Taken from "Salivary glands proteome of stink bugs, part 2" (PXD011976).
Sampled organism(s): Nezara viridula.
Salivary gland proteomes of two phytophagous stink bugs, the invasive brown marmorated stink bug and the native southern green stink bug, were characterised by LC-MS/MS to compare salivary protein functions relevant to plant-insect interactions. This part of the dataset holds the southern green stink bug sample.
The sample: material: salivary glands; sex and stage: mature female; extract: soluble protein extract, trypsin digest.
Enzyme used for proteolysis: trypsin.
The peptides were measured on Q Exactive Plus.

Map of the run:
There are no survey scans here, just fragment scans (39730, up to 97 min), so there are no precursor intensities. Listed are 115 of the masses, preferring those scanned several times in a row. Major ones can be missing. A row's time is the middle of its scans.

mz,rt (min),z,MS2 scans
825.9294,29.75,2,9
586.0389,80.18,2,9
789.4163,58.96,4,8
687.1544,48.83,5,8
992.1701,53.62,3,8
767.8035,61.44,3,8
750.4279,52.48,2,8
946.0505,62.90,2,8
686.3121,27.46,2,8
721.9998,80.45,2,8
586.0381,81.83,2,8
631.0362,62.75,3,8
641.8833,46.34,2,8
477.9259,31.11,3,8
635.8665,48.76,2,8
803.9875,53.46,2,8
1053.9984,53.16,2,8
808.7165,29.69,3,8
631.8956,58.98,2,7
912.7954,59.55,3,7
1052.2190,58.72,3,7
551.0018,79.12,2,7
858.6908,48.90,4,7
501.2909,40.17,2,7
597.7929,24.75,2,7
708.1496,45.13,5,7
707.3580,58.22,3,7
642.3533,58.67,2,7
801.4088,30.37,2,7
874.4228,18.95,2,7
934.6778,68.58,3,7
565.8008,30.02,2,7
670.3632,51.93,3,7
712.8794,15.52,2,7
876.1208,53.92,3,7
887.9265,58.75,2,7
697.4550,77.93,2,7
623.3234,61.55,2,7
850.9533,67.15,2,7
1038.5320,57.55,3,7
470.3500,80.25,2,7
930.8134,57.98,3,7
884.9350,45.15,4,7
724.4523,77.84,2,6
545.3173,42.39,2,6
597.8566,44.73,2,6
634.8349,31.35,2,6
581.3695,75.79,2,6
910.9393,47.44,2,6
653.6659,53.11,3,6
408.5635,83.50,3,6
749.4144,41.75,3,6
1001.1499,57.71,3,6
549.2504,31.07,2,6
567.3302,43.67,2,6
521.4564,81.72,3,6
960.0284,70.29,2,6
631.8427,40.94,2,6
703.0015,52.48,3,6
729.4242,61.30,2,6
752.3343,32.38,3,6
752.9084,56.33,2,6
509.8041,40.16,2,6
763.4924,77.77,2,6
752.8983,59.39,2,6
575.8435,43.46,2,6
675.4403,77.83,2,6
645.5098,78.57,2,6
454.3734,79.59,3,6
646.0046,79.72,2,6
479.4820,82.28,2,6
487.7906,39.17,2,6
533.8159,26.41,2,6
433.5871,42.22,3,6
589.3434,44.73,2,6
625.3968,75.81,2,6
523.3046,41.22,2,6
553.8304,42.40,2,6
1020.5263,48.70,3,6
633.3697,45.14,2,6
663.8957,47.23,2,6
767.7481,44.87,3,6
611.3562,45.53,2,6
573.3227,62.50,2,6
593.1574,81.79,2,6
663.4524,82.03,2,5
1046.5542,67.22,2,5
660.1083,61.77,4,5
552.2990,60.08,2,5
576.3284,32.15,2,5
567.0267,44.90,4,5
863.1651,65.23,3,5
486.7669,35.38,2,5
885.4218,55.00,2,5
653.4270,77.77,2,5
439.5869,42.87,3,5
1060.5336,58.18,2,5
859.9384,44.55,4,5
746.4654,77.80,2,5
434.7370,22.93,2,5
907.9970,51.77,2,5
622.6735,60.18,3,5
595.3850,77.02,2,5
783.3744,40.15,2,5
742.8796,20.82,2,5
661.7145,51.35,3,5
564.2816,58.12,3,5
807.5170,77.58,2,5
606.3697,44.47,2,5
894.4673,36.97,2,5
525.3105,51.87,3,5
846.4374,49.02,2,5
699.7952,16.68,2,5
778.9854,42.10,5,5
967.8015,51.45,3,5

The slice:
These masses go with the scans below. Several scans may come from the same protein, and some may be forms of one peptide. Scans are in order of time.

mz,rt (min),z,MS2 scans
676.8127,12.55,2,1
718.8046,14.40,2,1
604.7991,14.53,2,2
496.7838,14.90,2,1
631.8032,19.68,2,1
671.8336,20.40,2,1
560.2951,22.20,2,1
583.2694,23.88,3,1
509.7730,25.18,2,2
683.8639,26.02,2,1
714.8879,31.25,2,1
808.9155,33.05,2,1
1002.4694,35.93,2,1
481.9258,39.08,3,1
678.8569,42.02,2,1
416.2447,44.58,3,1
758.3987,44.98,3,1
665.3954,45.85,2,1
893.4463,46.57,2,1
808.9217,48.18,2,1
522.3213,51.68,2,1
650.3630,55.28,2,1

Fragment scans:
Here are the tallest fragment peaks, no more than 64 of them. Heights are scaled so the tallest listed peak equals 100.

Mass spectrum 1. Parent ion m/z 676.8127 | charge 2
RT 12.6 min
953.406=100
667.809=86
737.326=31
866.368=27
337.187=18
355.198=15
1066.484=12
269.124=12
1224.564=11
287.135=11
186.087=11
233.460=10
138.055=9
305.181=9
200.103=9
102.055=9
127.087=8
Possible identities:
#1 QGTISETDSESAK [very strong, 99%]
Identified fragments:
m/z 305.181: y3
m/z 737.326: y7
m/z 866.368: y8
m/z 953.406: y9
m/z 1066.484: y10
m/z 1224.564: y12
m/z 186.087: b2
m/z 287.135: b3
m/z 269.124: b3-H2O
m/z 667.809: precursor-H2O++
m/z 102.055: imm E

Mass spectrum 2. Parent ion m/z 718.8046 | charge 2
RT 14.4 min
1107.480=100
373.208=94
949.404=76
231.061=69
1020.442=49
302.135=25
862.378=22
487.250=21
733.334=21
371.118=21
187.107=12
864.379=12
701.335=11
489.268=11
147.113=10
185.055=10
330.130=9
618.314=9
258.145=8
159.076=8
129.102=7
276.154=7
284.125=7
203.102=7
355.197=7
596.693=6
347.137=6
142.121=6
Possible identities: not identified

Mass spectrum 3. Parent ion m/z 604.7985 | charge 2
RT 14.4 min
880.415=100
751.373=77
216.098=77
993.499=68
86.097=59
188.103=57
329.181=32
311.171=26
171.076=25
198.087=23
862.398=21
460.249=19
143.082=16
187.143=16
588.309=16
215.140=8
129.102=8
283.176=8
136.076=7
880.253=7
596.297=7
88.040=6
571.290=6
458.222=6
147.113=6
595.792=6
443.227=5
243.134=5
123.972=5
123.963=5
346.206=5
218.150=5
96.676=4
Possible identities:
#1 NTLEYQNQAK [very strong, 99%]
Identified fragments:
m/z 147.113: y1
m/z 218.150: y2
m/z 346.206: y3
m/z 460.249: y4
m/z 588.309: y5
m/z 751.373: y6
m/z 880.415: y7
m/z 993.499: y8
m/z 216.098: b2
m/z 329.181: b3
m/z 458.222: b4
m/z 129.102: y1-H2O
m/z 443.227: y4-NH3
m/z 862.398: y7-H2O
m/z 198.087: b2-H2O
m/z 311.171: b3-H2O
m/z 188.103: a2
m/z 595.792: precursor-H2O++
m/z 187.143: internal TL-CO
m/z 215.140: internal TL
m/z 243.134: internal LE
m/z 86.097: imm L/I
m/z 136.076: imm Y
m/z 596.297: precursor-H2O++ isotope

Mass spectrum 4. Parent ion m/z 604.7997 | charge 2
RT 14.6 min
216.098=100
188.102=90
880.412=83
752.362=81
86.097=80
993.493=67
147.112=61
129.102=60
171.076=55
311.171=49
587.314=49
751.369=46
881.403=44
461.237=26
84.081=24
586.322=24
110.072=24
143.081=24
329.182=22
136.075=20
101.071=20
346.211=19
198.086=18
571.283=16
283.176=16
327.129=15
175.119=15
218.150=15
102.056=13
Same precursor as scan 3 and at about the same time. The peaks in common include that scan's b2, b3, y1, y2, y3, y6, y7 and y8.
Possible identities:
#1 NTLEYQNQAK [very strong, 99%]
Identified fragments:
m/z 147.112: y1
m/z 218.150: y2
m/z 346.211: y3
m/z 751.369: y6
m/z 880.412: y7
m/z 993.493: y8
m/z 216.098: b2
m/z 329.182: b3
m/z 129.102: y1-H2O
m/z 571.283: y5-NH3
m/z 198.086: b2-H2O
m/z 311.171: b3-H2O
m/z 188.102: a2
m/z 84.081: imm K-NH3
m/z 86.097: imm L/I
m/z 101.071: imm Q
m/z 102.056: imm E
m/z 136.075: imm Y

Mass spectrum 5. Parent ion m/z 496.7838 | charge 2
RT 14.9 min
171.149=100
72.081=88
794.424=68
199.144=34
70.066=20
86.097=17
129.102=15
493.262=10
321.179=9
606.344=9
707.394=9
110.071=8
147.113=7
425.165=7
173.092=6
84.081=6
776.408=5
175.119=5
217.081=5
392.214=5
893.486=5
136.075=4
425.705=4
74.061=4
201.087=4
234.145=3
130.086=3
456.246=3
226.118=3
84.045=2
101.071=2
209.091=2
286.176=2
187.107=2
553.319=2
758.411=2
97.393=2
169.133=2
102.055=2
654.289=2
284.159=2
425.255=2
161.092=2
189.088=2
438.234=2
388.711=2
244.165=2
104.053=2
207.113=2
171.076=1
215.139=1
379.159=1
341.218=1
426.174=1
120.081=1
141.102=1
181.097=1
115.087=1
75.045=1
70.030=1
Possible identities:
#1 VVSTLTASSK [very strong, 99%]
Identified fragments:
m/z 147.113: y1
m/z 234.145: y2
m/z 321.179: y3
m/z 392.214: y4
m/z 493.262: y5
m/z 606.344: y6
m/z 707.394: y7
m/z 794.424: y8
m/z 893.486: y9
m/z 199.144: b2
m/z 286.176: b3
m/z 129.102: y1-H2O
m/z 130.086: y1-NH3
m/z 776.408: y8-H2O
m/z 388.711: y8-H2O++
m/z 171.149: a2
m/z 161.092: internal ST-CO
m/z 171.076: internal ST-H2O
m/z 173.092: internal TA
m/z 187.107: internal VS
m/z 189.088: internal ST
m/z 215.139: internal TL
m/z 72.081: imm V
m/z 74.061: imm T
m/z 84.081: imm K-NH3
m/z 86.097: imm L/I

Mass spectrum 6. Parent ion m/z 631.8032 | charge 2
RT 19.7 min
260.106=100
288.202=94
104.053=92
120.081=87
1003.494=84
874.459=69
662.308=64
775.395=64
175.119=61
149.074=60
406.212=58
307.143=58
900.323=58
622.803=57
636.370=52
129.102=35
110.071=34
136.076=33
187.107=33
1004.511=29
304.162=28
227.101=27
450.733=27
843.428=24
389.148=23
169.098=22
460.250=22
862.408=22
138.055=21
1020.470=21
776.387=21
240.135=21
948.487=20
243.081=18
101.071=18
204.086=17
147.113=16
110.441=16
Possible identities:
#1 MQEVLTQEER [very strong, 99%]
Identified fragments:
m/z 175.119: y1
m/z 304.162: y2
m/z 662.308: y5
m/z 775.395: y6
m/z 874.459: y7
m/z 1003.494: y8
m/z 260.106: b2
m/z 389.148: b3
m/z 243.081: b2-NH3
m/z 622.803: precursor-H2O++
m/z 101.071: imm Q
m/z 104.053: imm M

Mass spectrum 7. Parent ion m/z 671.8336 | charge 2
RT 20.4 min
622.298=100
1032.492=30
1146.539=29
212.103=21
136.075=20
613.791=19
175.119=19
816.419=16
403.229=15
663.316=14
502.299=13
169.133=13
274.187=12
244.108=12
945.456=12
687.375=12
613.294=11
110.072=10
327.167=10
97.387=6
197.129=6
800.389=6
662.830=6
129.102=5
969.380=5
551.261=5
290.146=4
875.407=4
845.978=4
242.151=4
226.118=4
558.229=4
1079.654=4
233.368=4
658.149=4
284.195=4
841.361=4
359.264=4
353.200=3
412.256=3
Possible identities:
#1 VPNSEENAVLDR [very strong, 99%]
Identified fragments:
m/z 175.119: y1
m/z 290.146: y2
m/z 403.229: y3
m/z 502.299: y4
m/z 687.375: y6
m/z 816.419: y7
m/z 945.456: y8
m/z 1032.492: y9
m/z 1146.539: y10
m/z 622.298: y11++
m/z 197.129: b2
m/z 841.361: b8
m/z 613.294: y11-H2O++
m/z 613.791: y11-NH3++
m/z 169.133: a2
m/z 662.830: precursor-H2O++
m/z 663.316: precursor-NH3++
m/z 212.103: internal PN
m/z 284.195: internal AVL

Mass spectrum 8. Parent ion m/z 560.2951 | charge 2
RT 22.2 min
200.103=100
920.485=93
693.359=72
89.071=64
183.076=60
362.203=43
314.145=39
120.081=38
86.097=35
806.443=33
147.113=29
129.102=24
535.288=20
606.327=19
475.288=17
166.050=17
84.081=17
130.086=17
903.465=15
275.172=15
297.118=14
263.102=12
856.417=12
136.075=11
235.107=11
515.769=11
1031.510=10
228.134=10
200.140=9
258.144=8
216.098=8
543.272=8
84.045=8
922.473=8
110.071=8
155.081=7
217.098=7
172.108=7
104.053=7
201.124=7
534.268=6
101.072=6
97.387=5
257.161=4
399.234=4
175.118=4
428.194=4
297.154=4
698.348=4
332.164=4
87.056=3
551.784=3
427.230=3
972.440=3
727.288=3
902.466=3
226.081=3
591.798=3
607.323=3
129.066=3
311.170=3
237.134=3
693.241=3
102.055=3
Possible identities:
#1 AQNLSMLSQK [very strong, 99%]
Identified fragments:
m/z 147.113: y1
m/z 275.172: y2
m/z 362.203: y3
m/z 475.288: y4
m/z 606.327: y5
m/z 693.359: y6
m/z 806.443: y7
m/z 920.485: y8
m/z 200.103: b2
m/z 314.145: b3
m/z 427.230: b4
m/z 129.102: y1-H2O
m/z 130.086: y1-NH3
m/z 257.161: y2-H2O
m/z 258.144: y2-NH3
m/z 903.465: y8-NH3
m/z 1031.510: y9-NH3
m/z 515.769: y9-H2O++
m/z 183.076: b2-NH3
m/z 297.118: b3-NH3
m/z 172.108: a2
m/z 399.234: a4
m/z 551.784: precursor-NH3++
m/z 200.140: internal NL-CO
m/z 201.124: internal LS
m/z 216.098: internal SQ
m/z 228.134: internal NL
m/z 332.164: internal LSM
m/z 84.045: imm Q-NH3
m/z 84.081: imm K-NH3
m/z 86.097: imm L/I
m/z 87.056: imm N
m/z 101.072: imm Q
m/z 104.053: imm M

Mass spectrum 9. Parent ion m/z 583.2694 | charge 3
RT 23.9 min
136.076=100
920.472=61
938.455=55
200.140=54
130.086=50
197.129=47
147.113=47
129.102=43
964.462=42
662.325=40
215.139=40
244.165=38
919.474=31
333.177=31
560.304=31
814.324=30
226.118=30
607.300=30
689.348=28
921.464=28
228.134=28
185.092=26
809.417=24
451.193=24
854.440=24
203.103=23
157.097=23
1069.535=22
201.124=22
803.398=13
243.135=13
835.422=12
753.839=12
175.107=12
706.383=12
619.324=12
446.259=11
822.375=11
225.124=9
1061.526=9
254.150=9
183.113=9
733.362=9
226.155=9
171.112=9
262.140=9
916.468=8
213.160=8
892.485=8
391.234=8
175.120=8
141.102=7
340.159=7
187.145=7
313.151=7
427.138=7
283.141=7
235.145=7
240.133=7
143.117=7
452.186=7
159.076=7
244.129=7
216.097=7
Possible identities:
#1 ELYEHC(cam)LNENIADK [very strong, 99%]
Identified fragments:
m/z 147.113: y1
m/z 262.140: y2
m/z 333.177: y3
m/z 446.259: y4
m/z 560.304: y5
m/z 689.348: y6
m/z 803.398: y7
m/z 916.468: y8
m/z 243.135: b2
m/z 129.102: y1-H2O
m/z 130.086: y1-NH3
m/z 244.129: y2-H2O
m/z 225.124: b2-H2O
m/z 814.324: b6-H2O
m/z 215.139: a2
m/z 427.138: internal EHC(cam)
m/z 136.076: imm Y

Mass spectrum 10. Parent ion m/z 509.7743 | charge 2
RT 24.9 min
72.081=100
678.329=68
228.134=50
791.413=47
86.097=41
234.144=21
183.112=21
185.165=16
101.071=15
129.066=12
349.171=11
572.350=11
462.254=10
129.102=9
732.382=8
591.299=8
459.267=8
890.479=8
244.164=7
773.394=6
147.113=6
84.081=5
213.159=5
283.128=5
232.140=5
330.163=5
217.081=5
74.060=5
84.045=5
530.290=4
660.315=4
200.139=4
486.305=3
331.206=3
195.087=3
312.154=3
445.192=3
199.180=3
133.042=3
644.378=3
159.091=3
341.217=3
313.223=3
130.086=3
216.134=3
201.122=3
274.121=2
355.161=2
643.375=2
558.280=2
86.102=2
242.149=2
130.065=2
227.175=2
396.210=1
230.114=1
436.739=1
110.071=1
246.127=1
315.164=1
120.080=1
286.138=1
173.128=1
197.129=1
Possible identities:
#1 GAVLSELDSK [very strong, 99%]
Identified fragments:
m/z 147.113: y1
m/z 234.144: y2
m/z 349.171: y3
m/z 462.254: y4
m/z 591.299: y5
m/z 678.329: y6
m/z 791.413: y7
m/z 396.210: y7++
m/z 890.479: y8
m/z 129.066: b2
m/z 228.134: b3
m/z 341.217: b4
m/z 129.102: y1-H2O
m/z 130.086: y1-NH3
m/z 216.134: y2-H2O
m/z 660.315: y6-H2O
m/z 436.739: y8-H2O++
m/z 101.071: a2
m/z 200.139: a3
m/z 313.223: a4
m/z 173.128: internal LS-CO
m/z 183.112: internal LS-H2O
m/z 185.165: internal VL-CO
m/z 201.122: internal LS
m/z 213.159: internal VL
m/z 217.081: internal SE
m/z 312.154: internal LSE-H2O
m/z 330.163: internal LSE
m/z 445.192: internal SELD
m/z 72.081: imm V
m/z 84.045: imm E-H2O
m/z 84.081: imm K-NH3
m/z 86.097: imm L/I
Probably co-isolated: GDLC(cam)IQVGR/2 at m/z 509.26, with y2 232.140, b3 286.138, y3 331.206, y4 459.267, y5 572.350, y6 732.382

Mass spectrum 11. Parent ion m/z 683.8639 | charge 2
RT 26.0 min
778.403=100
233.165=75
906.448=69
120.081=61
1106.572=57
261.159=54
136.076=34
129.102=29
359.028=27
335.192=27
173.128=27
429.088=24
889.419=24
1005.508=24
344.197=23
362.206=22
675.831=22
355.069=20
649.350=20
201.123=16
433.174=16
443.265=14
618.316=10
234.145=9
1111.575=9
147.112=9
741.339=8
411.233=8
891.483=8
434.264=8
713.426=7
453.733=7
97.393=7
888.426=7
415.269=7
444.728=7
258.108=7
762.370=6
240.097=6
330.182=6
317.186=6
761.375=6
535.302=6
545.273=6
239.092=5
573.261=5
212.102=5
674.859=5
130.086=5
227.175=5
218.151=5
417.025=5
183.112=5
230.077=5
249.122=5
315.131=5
Possible identities:
#1 LFTVQENTVTSK [very strong, 99%]
Identified fragments:
m/z 147.112: y1
m/z 234.145: y2
m/z 335.192: y3
m/z 434.264: y4
m/z 535.302: y5
m/z 649.350: y6
m/z 778.403: y7
m/z 906.448: y8
m/z 453.733: y8++
m/z 1005.508: y9
m/z 1106.572: y10
m/z 261.159: b2
m/z 362.206: b3
m/z 129.102: y1-H2O
m/z 130.086: y1-NH3
m/z 317.186: y3-H2O
m/z 761.375: y7-NH3
m/z 888.426: y8-H2O
m/z 889.419: y8-NH3
m/z 444.728: y8-H2O++
m/z 545.273: y10-NH3++
m/z 618.316: y11-H2O++
m/z 344.197: b3-H2O
m/z 443.265: b4-H2O
m/z 233.165: a2
m/z 674.859: precursor-H2O++
m/z 173.128: internal TV-CO
m/z 183.112: internal TV-H2O
m/z 201.123: internal TV
m/z 240.097: internal QE-H2O
m/z 249.122: internal FT
m/z 258.108: internal QE
m/z 120.081: imm F

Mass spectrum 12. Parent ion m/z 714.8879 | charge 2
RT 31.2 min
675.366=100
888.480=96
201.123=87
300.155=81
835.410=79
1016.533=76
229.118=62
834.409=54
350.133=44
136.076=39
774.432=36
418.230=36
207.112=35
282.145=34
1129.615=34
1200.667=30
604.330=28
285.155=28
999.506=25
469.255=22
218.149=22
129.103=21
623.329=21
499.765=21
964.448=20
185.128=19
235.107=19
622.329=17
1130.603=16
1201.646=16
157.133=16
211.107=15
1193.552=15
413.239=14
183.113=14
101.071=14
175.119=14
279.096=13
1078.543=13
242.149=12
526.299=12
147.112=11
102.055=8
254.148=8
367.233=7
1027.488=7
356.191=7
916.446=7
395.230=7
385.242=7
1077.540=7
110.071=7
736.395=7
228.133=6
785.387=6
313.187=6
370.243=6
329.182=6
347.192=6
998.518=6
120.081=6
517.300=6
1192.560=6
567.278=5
Possible identities:
#1 EVALQNVASVAEAK [very strong, 99%]
Identified fragments:
m/z 147.112: y1
m/z 218.149: y2
m/z 347.192: y3
m/z 418.230: y4
m/z 517.300: y5
m/z 604.330: y6
m/z 675.366: y7
m/z 774.432: y8
m/z 888.480: y9
m/z 1016.533: y10
m/z 1129.615: y11
m/z 1200.667: y12
m/z 229.118: b2
m/z 300.155: b3
m/z 413.239: b4
m/z 129.103: y1-H2O
m/z 329.182: y3-H2O
m/z 998.518: y10-H2O
m/z 999.506: y10-NH3
m/z 499.765: y10-H2O++
m/z 211.107: b2-H2O
m/z 282.145: b3-H2O
m/z 395.230: b4-H2O
m/z 736.395: b7-H2O
m/z 102.055: a1
m/z 201.123: a2
m/z 385.242: a4
m/z 157.133: internal AL-CO
m/z 185.128: internal AL
m/z 242.149: internal LQ
m/z 285.155: internal NVA
m/z 313.187: internal ALQ
m/z 356.191: internal LQN
m/z 101.071: imm Q

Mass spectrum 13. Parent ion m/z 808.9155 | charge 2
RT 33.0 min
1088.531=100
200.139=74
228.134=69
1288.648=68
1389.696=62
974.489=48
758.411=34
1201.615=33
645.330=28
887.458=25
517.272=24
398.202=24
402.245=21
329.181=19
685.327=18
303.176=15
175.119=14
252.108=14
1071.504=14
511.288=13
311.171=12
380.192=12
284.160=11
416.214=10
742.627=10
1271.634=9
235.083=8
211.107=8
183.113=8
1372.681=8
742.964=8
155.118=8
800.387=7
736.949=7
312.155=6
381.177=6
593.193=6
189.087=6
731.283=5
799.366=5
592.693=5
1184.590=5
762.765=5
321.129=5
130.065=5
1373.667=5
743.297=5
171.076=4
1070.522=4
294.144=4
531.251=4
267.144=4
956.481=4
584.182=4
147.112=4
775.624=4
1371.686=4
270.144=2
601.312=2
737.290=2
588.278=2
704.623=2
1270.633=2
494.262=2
Possible identities:
#1 NLTSLNSELQDVQR [very strong, 99%]
Identified fragments:
m/z 175.119: y1
m/z 303.176: y2
m/z 402.245: y3
m/z 517.272: y4
m/z 645.330: y5
m/z 758.411: y6
m/z 887.458: y7
m/z 974.489: y8
m/z 1088.531: y9
m/z 1201.615: y10
m/z 601.312: y10++
m/z 1288.648: y11
m/z 1389.696: y12
m/z 228.134: b2
m/z 329.181: b3
m/z 416.214: b4
m/z 956.481: y8-H2O
m/z 1070.522: y9-H2O
m/z 1071.504: y9-NH3
m/z 1184.590: y10-NH3
m/z 1270.633: y11-H2O
m/z 1371.686: y12-H2O
m/z 211.107: b2-NH3
m/z 311.171: b3-H2O
m/z 312.155: b3-NH3
m/z 398.202: b4-H2O
m/z 511.288: b5-H2O
m/z 200.139: a2
m/z 171.076: internal TS-H2O
m/z 189.087: internal TS

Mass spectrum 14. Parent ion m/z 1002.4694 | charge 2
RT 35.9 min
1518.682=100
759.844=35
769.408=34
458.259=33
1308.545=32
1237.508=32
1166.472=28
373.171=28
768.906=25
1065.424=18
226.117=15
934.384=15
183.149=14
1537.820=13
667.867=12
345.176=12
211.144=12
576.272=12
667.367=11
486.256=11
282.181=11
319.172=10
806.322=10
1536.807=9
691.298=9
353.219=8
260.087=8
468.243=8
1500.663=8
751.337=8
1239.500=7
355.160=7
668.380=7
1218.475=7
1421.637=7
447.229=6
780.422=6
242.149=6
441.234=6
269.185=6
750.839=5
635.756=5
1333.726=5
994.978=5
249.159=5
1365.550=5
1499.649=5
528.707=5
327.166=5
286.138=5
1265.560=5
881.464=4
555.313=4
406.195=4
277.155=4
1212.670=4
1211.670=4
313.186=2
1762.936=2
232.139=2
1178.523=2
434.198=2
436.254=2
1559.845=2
Possible identities:
#1 LSDGLPLAATMQDDEQSGR [very strong, 99%]
Identified fragments:
m/z 232.139: y2
m/z 319.172: y3
m/z 447.229: y4
m/z 576.272: y5
m/z 691.298: y6
m/z 806.322: y7
m/z 934.384: y8
m/z 1065.424: y9
m/z 1166.472: y10
m/z 1237.508: y11
m/z 1308.545: y12
m/z 1421.637: y13
m/z 1518.682: y14
m/z 759.844: y14++
m/z 373.171: b4
m/z 486.256: b5
m/z 1500.663: y14-H2O
m/z 750.839: y14-H2O++
m/z 751.337: y14-NH3++
m/z 355.160: b4-H2O
m/z 468.243: b5-H2O
m/z 345.176: a4
m/z 458.259: a5
m/z 183.149: internal LP-CO
m/z 211.144: internal LP
m/z 260.087: internal SDG
m/z 282.181: internal PLA
m/z 286.138: internal DGL
m/z 353.219: internal PLAA

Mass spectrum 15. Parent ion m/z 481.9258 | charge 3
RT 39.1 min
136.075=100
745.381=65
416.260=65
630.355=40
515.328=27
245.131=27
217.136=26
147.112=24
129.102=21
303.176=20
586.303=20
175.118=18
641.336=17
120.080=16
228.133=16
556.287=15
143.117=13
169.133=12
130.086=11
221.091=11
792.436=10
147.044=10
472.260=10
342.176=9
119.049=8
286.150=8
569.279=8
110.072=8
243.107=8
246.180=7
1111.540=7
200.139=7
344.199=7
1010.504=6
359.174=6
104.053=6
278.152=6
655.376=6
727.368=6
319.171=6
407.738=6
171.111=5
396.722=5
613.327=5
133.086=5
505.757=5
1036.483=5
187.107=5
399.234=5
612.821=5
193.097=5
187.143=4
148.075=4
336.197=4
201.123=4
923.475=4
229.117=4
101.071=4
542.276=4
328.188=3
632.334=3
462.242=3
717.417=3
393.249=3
Possible identities:
#1 IMVQNIDDVLQR [very strong, 99%]
Identified fragments:
m/z 175.118: y1
m/z 303.176: y2
m/z 416.260: y3
m/z 515.328: y4
m/z 630.355: y5
m/z 745.381: y6
m/z 245.131: b2
m/z 344.199: b3
m/z 472.260: b4
m/z 586.303: b5
m/z 286.150: y2-NH3
m/z 399.234: y3-NH3
m/z 613.327: y5-NH3
m/z 727.368: y6-H2O
m/z 542.276: y9-NH3++
m/z 569.279: b5-NH3
m/z 217.136: a2
m/z 200.139: internal VQ-CO
m/z 201.123: internal ID-CO
m/z 228.133: internal VQ
m/z 229.117: internal ID
m/z 243.107: internal QN
m/z 328.188: internal DVL
m/z 342.176: internal VQN
m/z 359.174: internal MVQ
m/z 101.071: imm Q
m/z 104.053: imm M

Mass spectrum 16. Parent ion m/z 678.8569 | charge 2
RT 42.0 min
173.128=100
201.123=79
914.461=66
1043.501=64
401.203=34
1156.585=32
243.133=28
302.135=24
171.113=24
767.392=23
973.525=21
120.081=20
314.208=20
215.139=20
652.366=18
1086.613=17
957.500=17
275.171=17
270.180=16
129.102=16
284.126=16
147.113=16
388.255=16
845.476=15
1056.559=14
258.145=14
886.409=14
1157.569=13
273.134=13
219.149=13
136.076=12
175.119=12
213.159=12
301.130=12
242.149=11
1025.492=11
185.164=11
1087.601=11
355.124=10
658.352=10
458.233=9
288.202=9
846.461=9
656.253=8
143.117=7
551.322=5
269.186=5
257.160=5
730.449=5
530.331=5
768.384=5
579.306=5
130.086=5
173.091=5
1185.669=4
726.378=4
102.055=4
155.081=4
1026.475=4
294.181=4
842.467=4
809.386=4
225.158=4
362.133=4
Possible identities:
#1 SLIEFDTYIQK [very strong, 99%]
Identified fragments:
m/z 147.113: y1
m/z 275.171: y2
m/z 388.255: y3
m/z 551.322: y4
m/z 652.366: y5
m/z 767.392: y6
m/z 914.461: y7
m/z 1043.501: y8
m/z 1156.585: y9
m/z 201.123: b2
m/z 314.208: b3
m/z 129.102: y1-H2O
m/z 130.086: y1-NH3
m/z 257.160: y2-H2O
m/z 258.145: y2-NH3
m/z 1025.492: y8-H2O
m/z 1026.475: y8-NH3
m/z 173.128: a2
m/z 215.139: internal IE-CO
m/z 242.149: internal IQ
m/z 243.133: internal IE
m/z 102.055: imm E
m/z 120.081: imm F
m/z 136.076: imm Y

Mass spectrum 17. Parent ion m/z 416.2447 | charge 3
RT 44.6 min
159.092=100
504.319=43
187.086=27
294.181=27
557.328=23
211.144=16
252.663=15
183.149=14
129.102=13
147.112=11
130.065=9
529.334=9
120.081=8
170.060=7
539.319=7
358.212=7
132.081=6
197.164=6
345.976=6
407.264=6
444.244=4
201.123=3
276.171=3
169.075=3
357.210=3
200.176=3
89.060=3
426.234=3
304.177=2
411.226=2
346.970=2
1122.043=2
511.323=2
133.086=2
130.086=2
Possible identities:
#1 KVESLWPIFK [very strong, 99%]
Identified fragments:
m/z 147.112: y1
m/z 294.181: y2
m/z 407.264: y3
m/z 504.319: y4
m/z 252.663: y4++
m/z 357.210: b3
m/z 444.244: b4
m/z 557.328: b5
m/z 129.102: y1-H2O
m/z 130.086: y1-NH3
m/z 276.171: y2-H2O
m/z 211.144: b2-NH3
m/z 426.234: b4-H2O
m/z 539.319: b5-H2O
m/z 200.176: a2
m/z 529.334: a5
m/z 201.123: internal SL
m/z 358.212: internal PIF
m/z 120.081: imm F
m/z 159.092: imm W

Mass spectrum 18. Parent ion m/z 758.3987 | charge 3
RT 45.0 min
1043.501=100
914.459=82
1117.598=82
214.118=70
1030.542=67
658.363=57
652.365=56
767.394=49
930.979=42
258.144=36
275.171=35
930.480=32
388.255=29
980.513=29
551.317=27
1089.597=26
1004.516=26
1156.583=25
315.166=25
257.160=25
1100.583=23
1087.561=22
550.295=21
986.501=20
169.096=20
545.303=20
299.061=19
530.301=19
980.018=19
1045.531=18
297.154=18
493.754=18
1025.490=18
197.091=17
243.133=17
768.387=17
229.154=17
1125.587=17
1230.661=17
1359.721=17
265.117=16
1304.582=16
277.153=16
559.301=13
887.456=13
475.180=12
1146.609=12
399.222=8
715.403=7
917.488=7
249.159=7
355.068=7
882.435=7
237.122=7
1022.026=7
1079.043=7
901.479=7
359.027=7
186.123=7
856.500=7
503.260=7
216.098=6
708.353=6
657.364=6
Against scan 16, this peptide measures about 916.48 Da heavier. The peaks in common include scan 16's y2, y3, y4, y5, y6, y7, y8 and y9. Moved by the same mass: scan 16's b2 to 1117.598 (b10 here).
Possible identities:
#1 VNTVSRPYSLIEFDTYIQK [very strong, 99%]
Identified fragments:
m/z 275.171: y2
m/z 388.255: y3
m/z 551.317: y4
m/z 652.365: y5
m/z 767.394: y6
m/z 914.459: y7
m/z 1043.501: y8
m/z 1156.583: y9
m/z 930.480: y15++
m/z 980.018: y16++
m/z 1030.542: y17++
m/z 1087.561: y18++
m/z 214.118: b2
m/z 315.166: b3
m/z 657.364: b6
m/z 917.488: b8
m/z 1004.516: b9
m/z 1117.598: b10
m/z 559.301: b10++
m/z 1359.721: b12
m/z 257.160: y2-H2O
m/z 258.144: y2-NH3
m/z 1025.490: y8-H2O
m/z 1022.026: y17-NH3++
m/z 1079.043: y18-NH3++
m/z 197.091: b2-NH3
m/z 297.154: b3-H2O
m/z 986.501: b9-H2O
m/z 493.754: b9-H2O++
m/z 1100.583: b10-NH3
m/z 550.295: b10-H2O++
m/z 186.123: a2
m/z 1089.597: a10
m/z 216.098: internal NT
m/z 237.122: internal TY-CO
m/z 243.133: internal IE
m/z 249.159: internal YI-CO
m/z 265.117: internal TY
m/z 277.153: internal YI
m/z 930.979: y15++ isotope
m/z 980.513: y16++ isotope
Probably co-isolated: EYPVIDHTYDALVVGAGGAGLR/3 at m/z 758.39, with y6 530.301, y8 658.363, y10 856.500, b11 1304.582

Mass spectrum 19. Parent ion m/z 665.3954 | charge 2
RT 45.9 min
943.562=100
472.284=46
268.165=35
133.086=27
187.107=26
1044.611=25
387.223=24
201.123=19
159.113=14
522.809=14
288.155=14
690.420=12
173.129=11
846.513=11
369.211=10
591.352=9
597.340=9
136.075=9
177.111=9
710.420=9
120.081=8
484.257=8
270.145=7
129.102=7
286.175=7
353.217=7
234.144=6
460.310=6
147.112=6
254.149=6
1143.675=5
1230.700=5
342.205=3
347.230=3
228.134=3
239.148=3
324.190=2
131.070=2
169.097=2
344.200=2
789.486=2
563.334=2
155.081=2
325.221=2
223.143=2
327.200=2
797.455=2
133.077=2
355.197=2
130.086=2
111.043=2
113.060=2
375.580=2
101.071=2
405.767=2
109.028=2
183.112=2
Possible identities:
#1 VSVTPGVVMLLSK [very strong, 99%]
Identified fragments:
m/z 147.112: y1
m/z 234.144: y2
m/z 347.230: y3
m/z 460.310: y4
m/z 591.352: y5
m/z 690.420: y6
m/z 789.486: y7
m/z 846.513: y8
m/z 943.562: y9
m/z 472.284: y9++
m/z 1044.611: y10
m/z 522.809: y10++
m/z 1143.675: y11
m/z 1230.700: y12
m/z 187.107: b2
m/z 286.175: b3
m/z 387.223: b4
m/z 129.102: y1-H2O
m/z 130.086: y1-NH3
m/z 563.334: y11-H2O++
m/z 169.097: b2-H2O
m/z 268.165: b3-H2O
m/z 369.211: b4-H2O
m/z 159.113: a2
m/z 155.081: internal PG
m/z 173.129: internal VT-CO
m/z 183.112: internal VT-H2O
m/z 201.123: internal VT
m/z 254.149: internal PGV
m/z 270.145: internal SVT-H2O
m/z 288.155: internal SVT
m/z 344.200: internal VML
m/z 353.217: internal PGVV
m/z 355.197: internal VTPG
m/z 484.257: internal PGVVM
m/z 597.340: internal PGVVML

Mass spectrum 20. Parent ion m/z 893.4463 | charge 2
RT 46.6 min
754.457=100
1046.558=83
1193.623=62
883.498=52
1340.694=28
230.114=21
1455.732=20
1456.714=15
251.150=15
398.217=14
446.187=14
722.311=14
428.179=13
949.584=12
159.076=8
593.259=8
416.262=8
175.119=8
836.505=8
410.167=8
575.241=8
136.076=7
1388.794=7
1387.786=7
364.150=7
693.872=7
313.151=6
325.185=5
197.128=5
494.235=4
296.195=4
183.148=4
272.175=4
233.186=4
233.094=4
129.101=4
Possible identities:
#1 TGATDFFYEPIQGAIR [very strong, 99%]
Identified fragments:
m/z 175.119: y1
m/z 416.262: y4
m/z 754.457: y7
m/z 883.498: y8
m/z 1046.558: y9
m/z 1193.623: y10
m/z 1340.694: y11
m/z 1455.732: y12
m/z 159.076: b2
m/z 230.114: b3
m/z 446.187: b5
m/z 593.259: b6
m/z 313.151: b4-H2O
m/z 428.179: b5-H2O
m/z 575.241: b6-H2O
m/z 722.311: b7-H2O
m/z 364.150: internal TDF
m/z 136.076: imm Y

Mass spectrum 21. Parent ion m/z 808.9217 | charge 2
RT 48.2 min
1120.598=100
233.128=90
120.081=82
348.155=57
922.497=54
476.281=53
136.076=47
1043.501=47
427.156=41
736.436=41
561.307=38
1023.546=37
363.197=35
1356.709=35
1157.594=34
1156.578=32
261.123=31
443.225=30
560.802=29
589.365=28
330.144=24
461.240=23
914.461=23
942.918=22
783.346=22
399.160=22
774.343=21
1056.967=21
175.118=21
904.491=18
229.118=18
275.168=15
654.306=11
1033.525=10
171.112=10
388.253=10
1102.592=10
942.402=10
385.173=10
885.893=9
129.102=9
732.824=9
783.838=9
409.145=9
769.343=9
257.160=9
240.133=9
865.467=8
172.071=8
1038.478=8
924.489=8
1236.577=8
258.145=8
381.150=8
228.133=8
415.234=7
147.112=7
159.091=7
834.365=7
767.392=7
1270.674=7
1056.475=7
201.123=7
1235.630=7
Compared with scan 16, the neutral mass is about 260.13 Da heavier. Recurring here: scan 16's y1, y2, y3, y6, y7, y8 and y9.
Possible identities:
#1 PYSLIEFDTYIQK [strong, 90%]
Identified fragments:
m/z 147.112: y1
m/z 275.168: y2
m/z 388.253: y3
m/z 767.392: y6
m/z 914.461: y7
m/z 1043.501: y8
m/z 1156.578: y9
m/z 1356.709: y11
m/z 261.123: b2
m/z 348.155: b3
m/z 461.240: b4
m/z 129.102: y1-H2O
m/z 257.160: y2-H2O
m/z 258.145: y2-NH3
m/z 330.144: b3-H2O
m/z 443.225: b4-H2O
m/z 233.128: a2
m/z 120.081: imm F
m/z 136.076: imm Y

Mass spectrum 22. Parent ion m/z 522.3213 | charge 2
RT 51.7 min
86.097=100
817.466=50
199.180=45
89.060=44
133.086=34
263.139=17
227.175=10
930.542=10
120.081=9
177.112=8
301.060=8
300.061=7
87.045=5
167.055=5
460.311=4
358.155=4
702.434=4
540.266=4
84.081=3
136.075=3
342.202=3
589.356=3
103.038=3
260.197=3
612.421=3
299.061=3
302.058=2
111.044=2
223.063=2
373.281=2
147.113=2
Possible identities:
#1 IIDLESLLK [very strong, 99%]
Identified fragments:
m/z 147.113: y1
m/z 260.197: y2
m/z 373.281: y3
m/z 460.311: y4
m/z 589.356: y5
m/z 702.434: y6
m/z 817.466: y7
m/z 930.542: y8
m/z 227.175: b2
m/z 342.202: b3
m/z 199.180: a2
m/z 84.081: imm K-NH3
m/z 86.097: imm L/I

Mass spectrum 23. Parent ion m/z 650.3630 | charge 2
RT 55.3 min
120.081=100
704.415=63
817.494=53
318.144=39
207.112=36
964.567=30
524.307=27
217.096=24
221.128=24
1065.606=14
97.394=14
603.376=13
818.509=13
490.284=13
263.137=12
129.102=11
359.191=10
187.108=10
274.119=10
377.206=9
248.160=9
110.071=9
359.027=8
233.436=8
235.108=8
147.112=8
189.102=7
Possible identities:
#1 FSTFLTLLETK [very strong, 99%]
Identified fragments:
m/z 147.112: y1
m/z 248.160: y2
m/z 377.206: y3
m/z 490.284: y4
m/z 603.376: y5
m/z 704.415: y6
m/z 817.494: y7
m/z 964.567: y8
m/z 1065.606: y9
m/z 235.108: b2
m/z 129.102: y1-H2O
m/z 359.191: y3-H2O
m/z 524.307: y9-H2O++
m/z 217.096: b2-H2O
m/z 318.144: b3-H2O
m/z 207.112: a2
m/z 120.081: imm F

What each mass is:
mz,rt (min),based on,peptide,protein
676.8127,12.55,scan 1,QGTISETDSESAK,Vacuolar protein sorting-associated protein 13A (A0A9P0MTF8)
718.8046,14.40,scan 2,unlabelled,-
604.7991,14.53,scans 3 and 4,NTLEYQNQAK,Uncharacterized protein (A0A9P0E8G3)
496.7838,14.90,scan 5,VVSTLTASSK,Vacuolar protein sorting-associated protein 13A (A0A9P0MTF8)
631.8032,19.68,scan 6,MQEVLTQEER,Vacuolar protein sorting-associated protein 13A (A0A9P0MTF8)
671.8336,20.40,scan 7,VPNSEENAVLDR,Vacuolar protein sorting-associated protein 13A (A0A9P0MTF8)
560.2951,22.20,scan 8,AQNLSMLSQK,Uncharacterized protein (A0A9P0E8G3)
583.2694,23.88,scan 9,ELYEHC(cam)LNENIADK,Protein BUD31 homolog (A0A9P0H866)
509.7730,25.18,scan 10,GAVLSELDSK,Uncharacterized protein (A0A9P0E8G3)
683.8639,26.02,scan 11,LFTVQENTVTSK,Vacuolar protein sorting-associated protein 13A (A0A9P0MTF8)
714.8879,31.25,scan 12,EVALQNVASVAEAK,Vacuolar protein sorting-associated protein 13A (A0A9P0MTF8)
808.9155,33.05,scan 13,NLTSLNSELQDVQR,Uncharacterized protein (A0A9P0E8G3)
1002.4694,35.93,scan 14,LSDGLPLAATMQDDEQSGR,Uncharacterized protein (A0A9P0E8G3)
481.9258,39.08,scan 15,IMVQNIDDVLQR,Uncharacterized protein (A0A9P0E8G3)
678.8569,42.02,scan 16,SLIEFDTYIQK,Uncharacterized protein (A0A9P0E8G3)
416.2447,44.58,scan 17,KVESLWPIFK,Protein BUD31 homolog (A0A9P0H866)
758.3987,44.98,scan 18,VNTVSRPYSLIEFDTYIQK,Uncharacterized protein (A0A9P0E8G3)
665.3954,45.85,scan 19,VSVTPGVVMLLSK,Vacuolar protein sorting-associated protein 13A (A0A9P0MTF8)
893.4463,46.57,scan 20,TGATDFFYEPIQGAIR,Vacuolar protein sorting-associated protein 13A (A0A9P0MTF8)
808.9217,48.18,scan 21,PYSLIEFDTYIQK,Uncharacterized protein (A0A9P0E8G3)
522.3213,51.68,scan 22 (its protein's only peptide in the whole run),IIDLESLLK,GRIP domain-containing protein (A0A9P0HSB2) (rests on one peptide)
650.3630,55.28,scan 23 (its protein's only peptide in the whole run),FSTFLTLLETK,PH domain-containing protein (A0A9P0HNC8) (rests on one peptide)

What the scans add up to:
- Scans 1, 5, 6, 7, 11, 12, 19 and 20: 8 peptides of Vacuolar protein sorting-associated protein 13A (NEZAVI_LOCUS14452, A0A9P0MTF8). These scans cover residues 409-422, 455-464, 608-619, 1243-1254, 1647-1669, 1838-1850 and 2912-2927 of its 3272 residues.
- Scans 3, 4, 8, 10, 13, 14, 15, 16, 18 and 21: 9 peptides of Uncharacterized protein (NEZAVI_LOCUS2728, A0A9P0E8G3). These scans cover residues 10-38, 103-121 and 134-179 of its 213 residues.
- Scans 9 and 17: 2 peptides of Protein BUD31 homolog (NEZAVI_LOCUS11199, A0A9P0H866). These scans cover residues 42-51 and 73-86 of its 144 residues.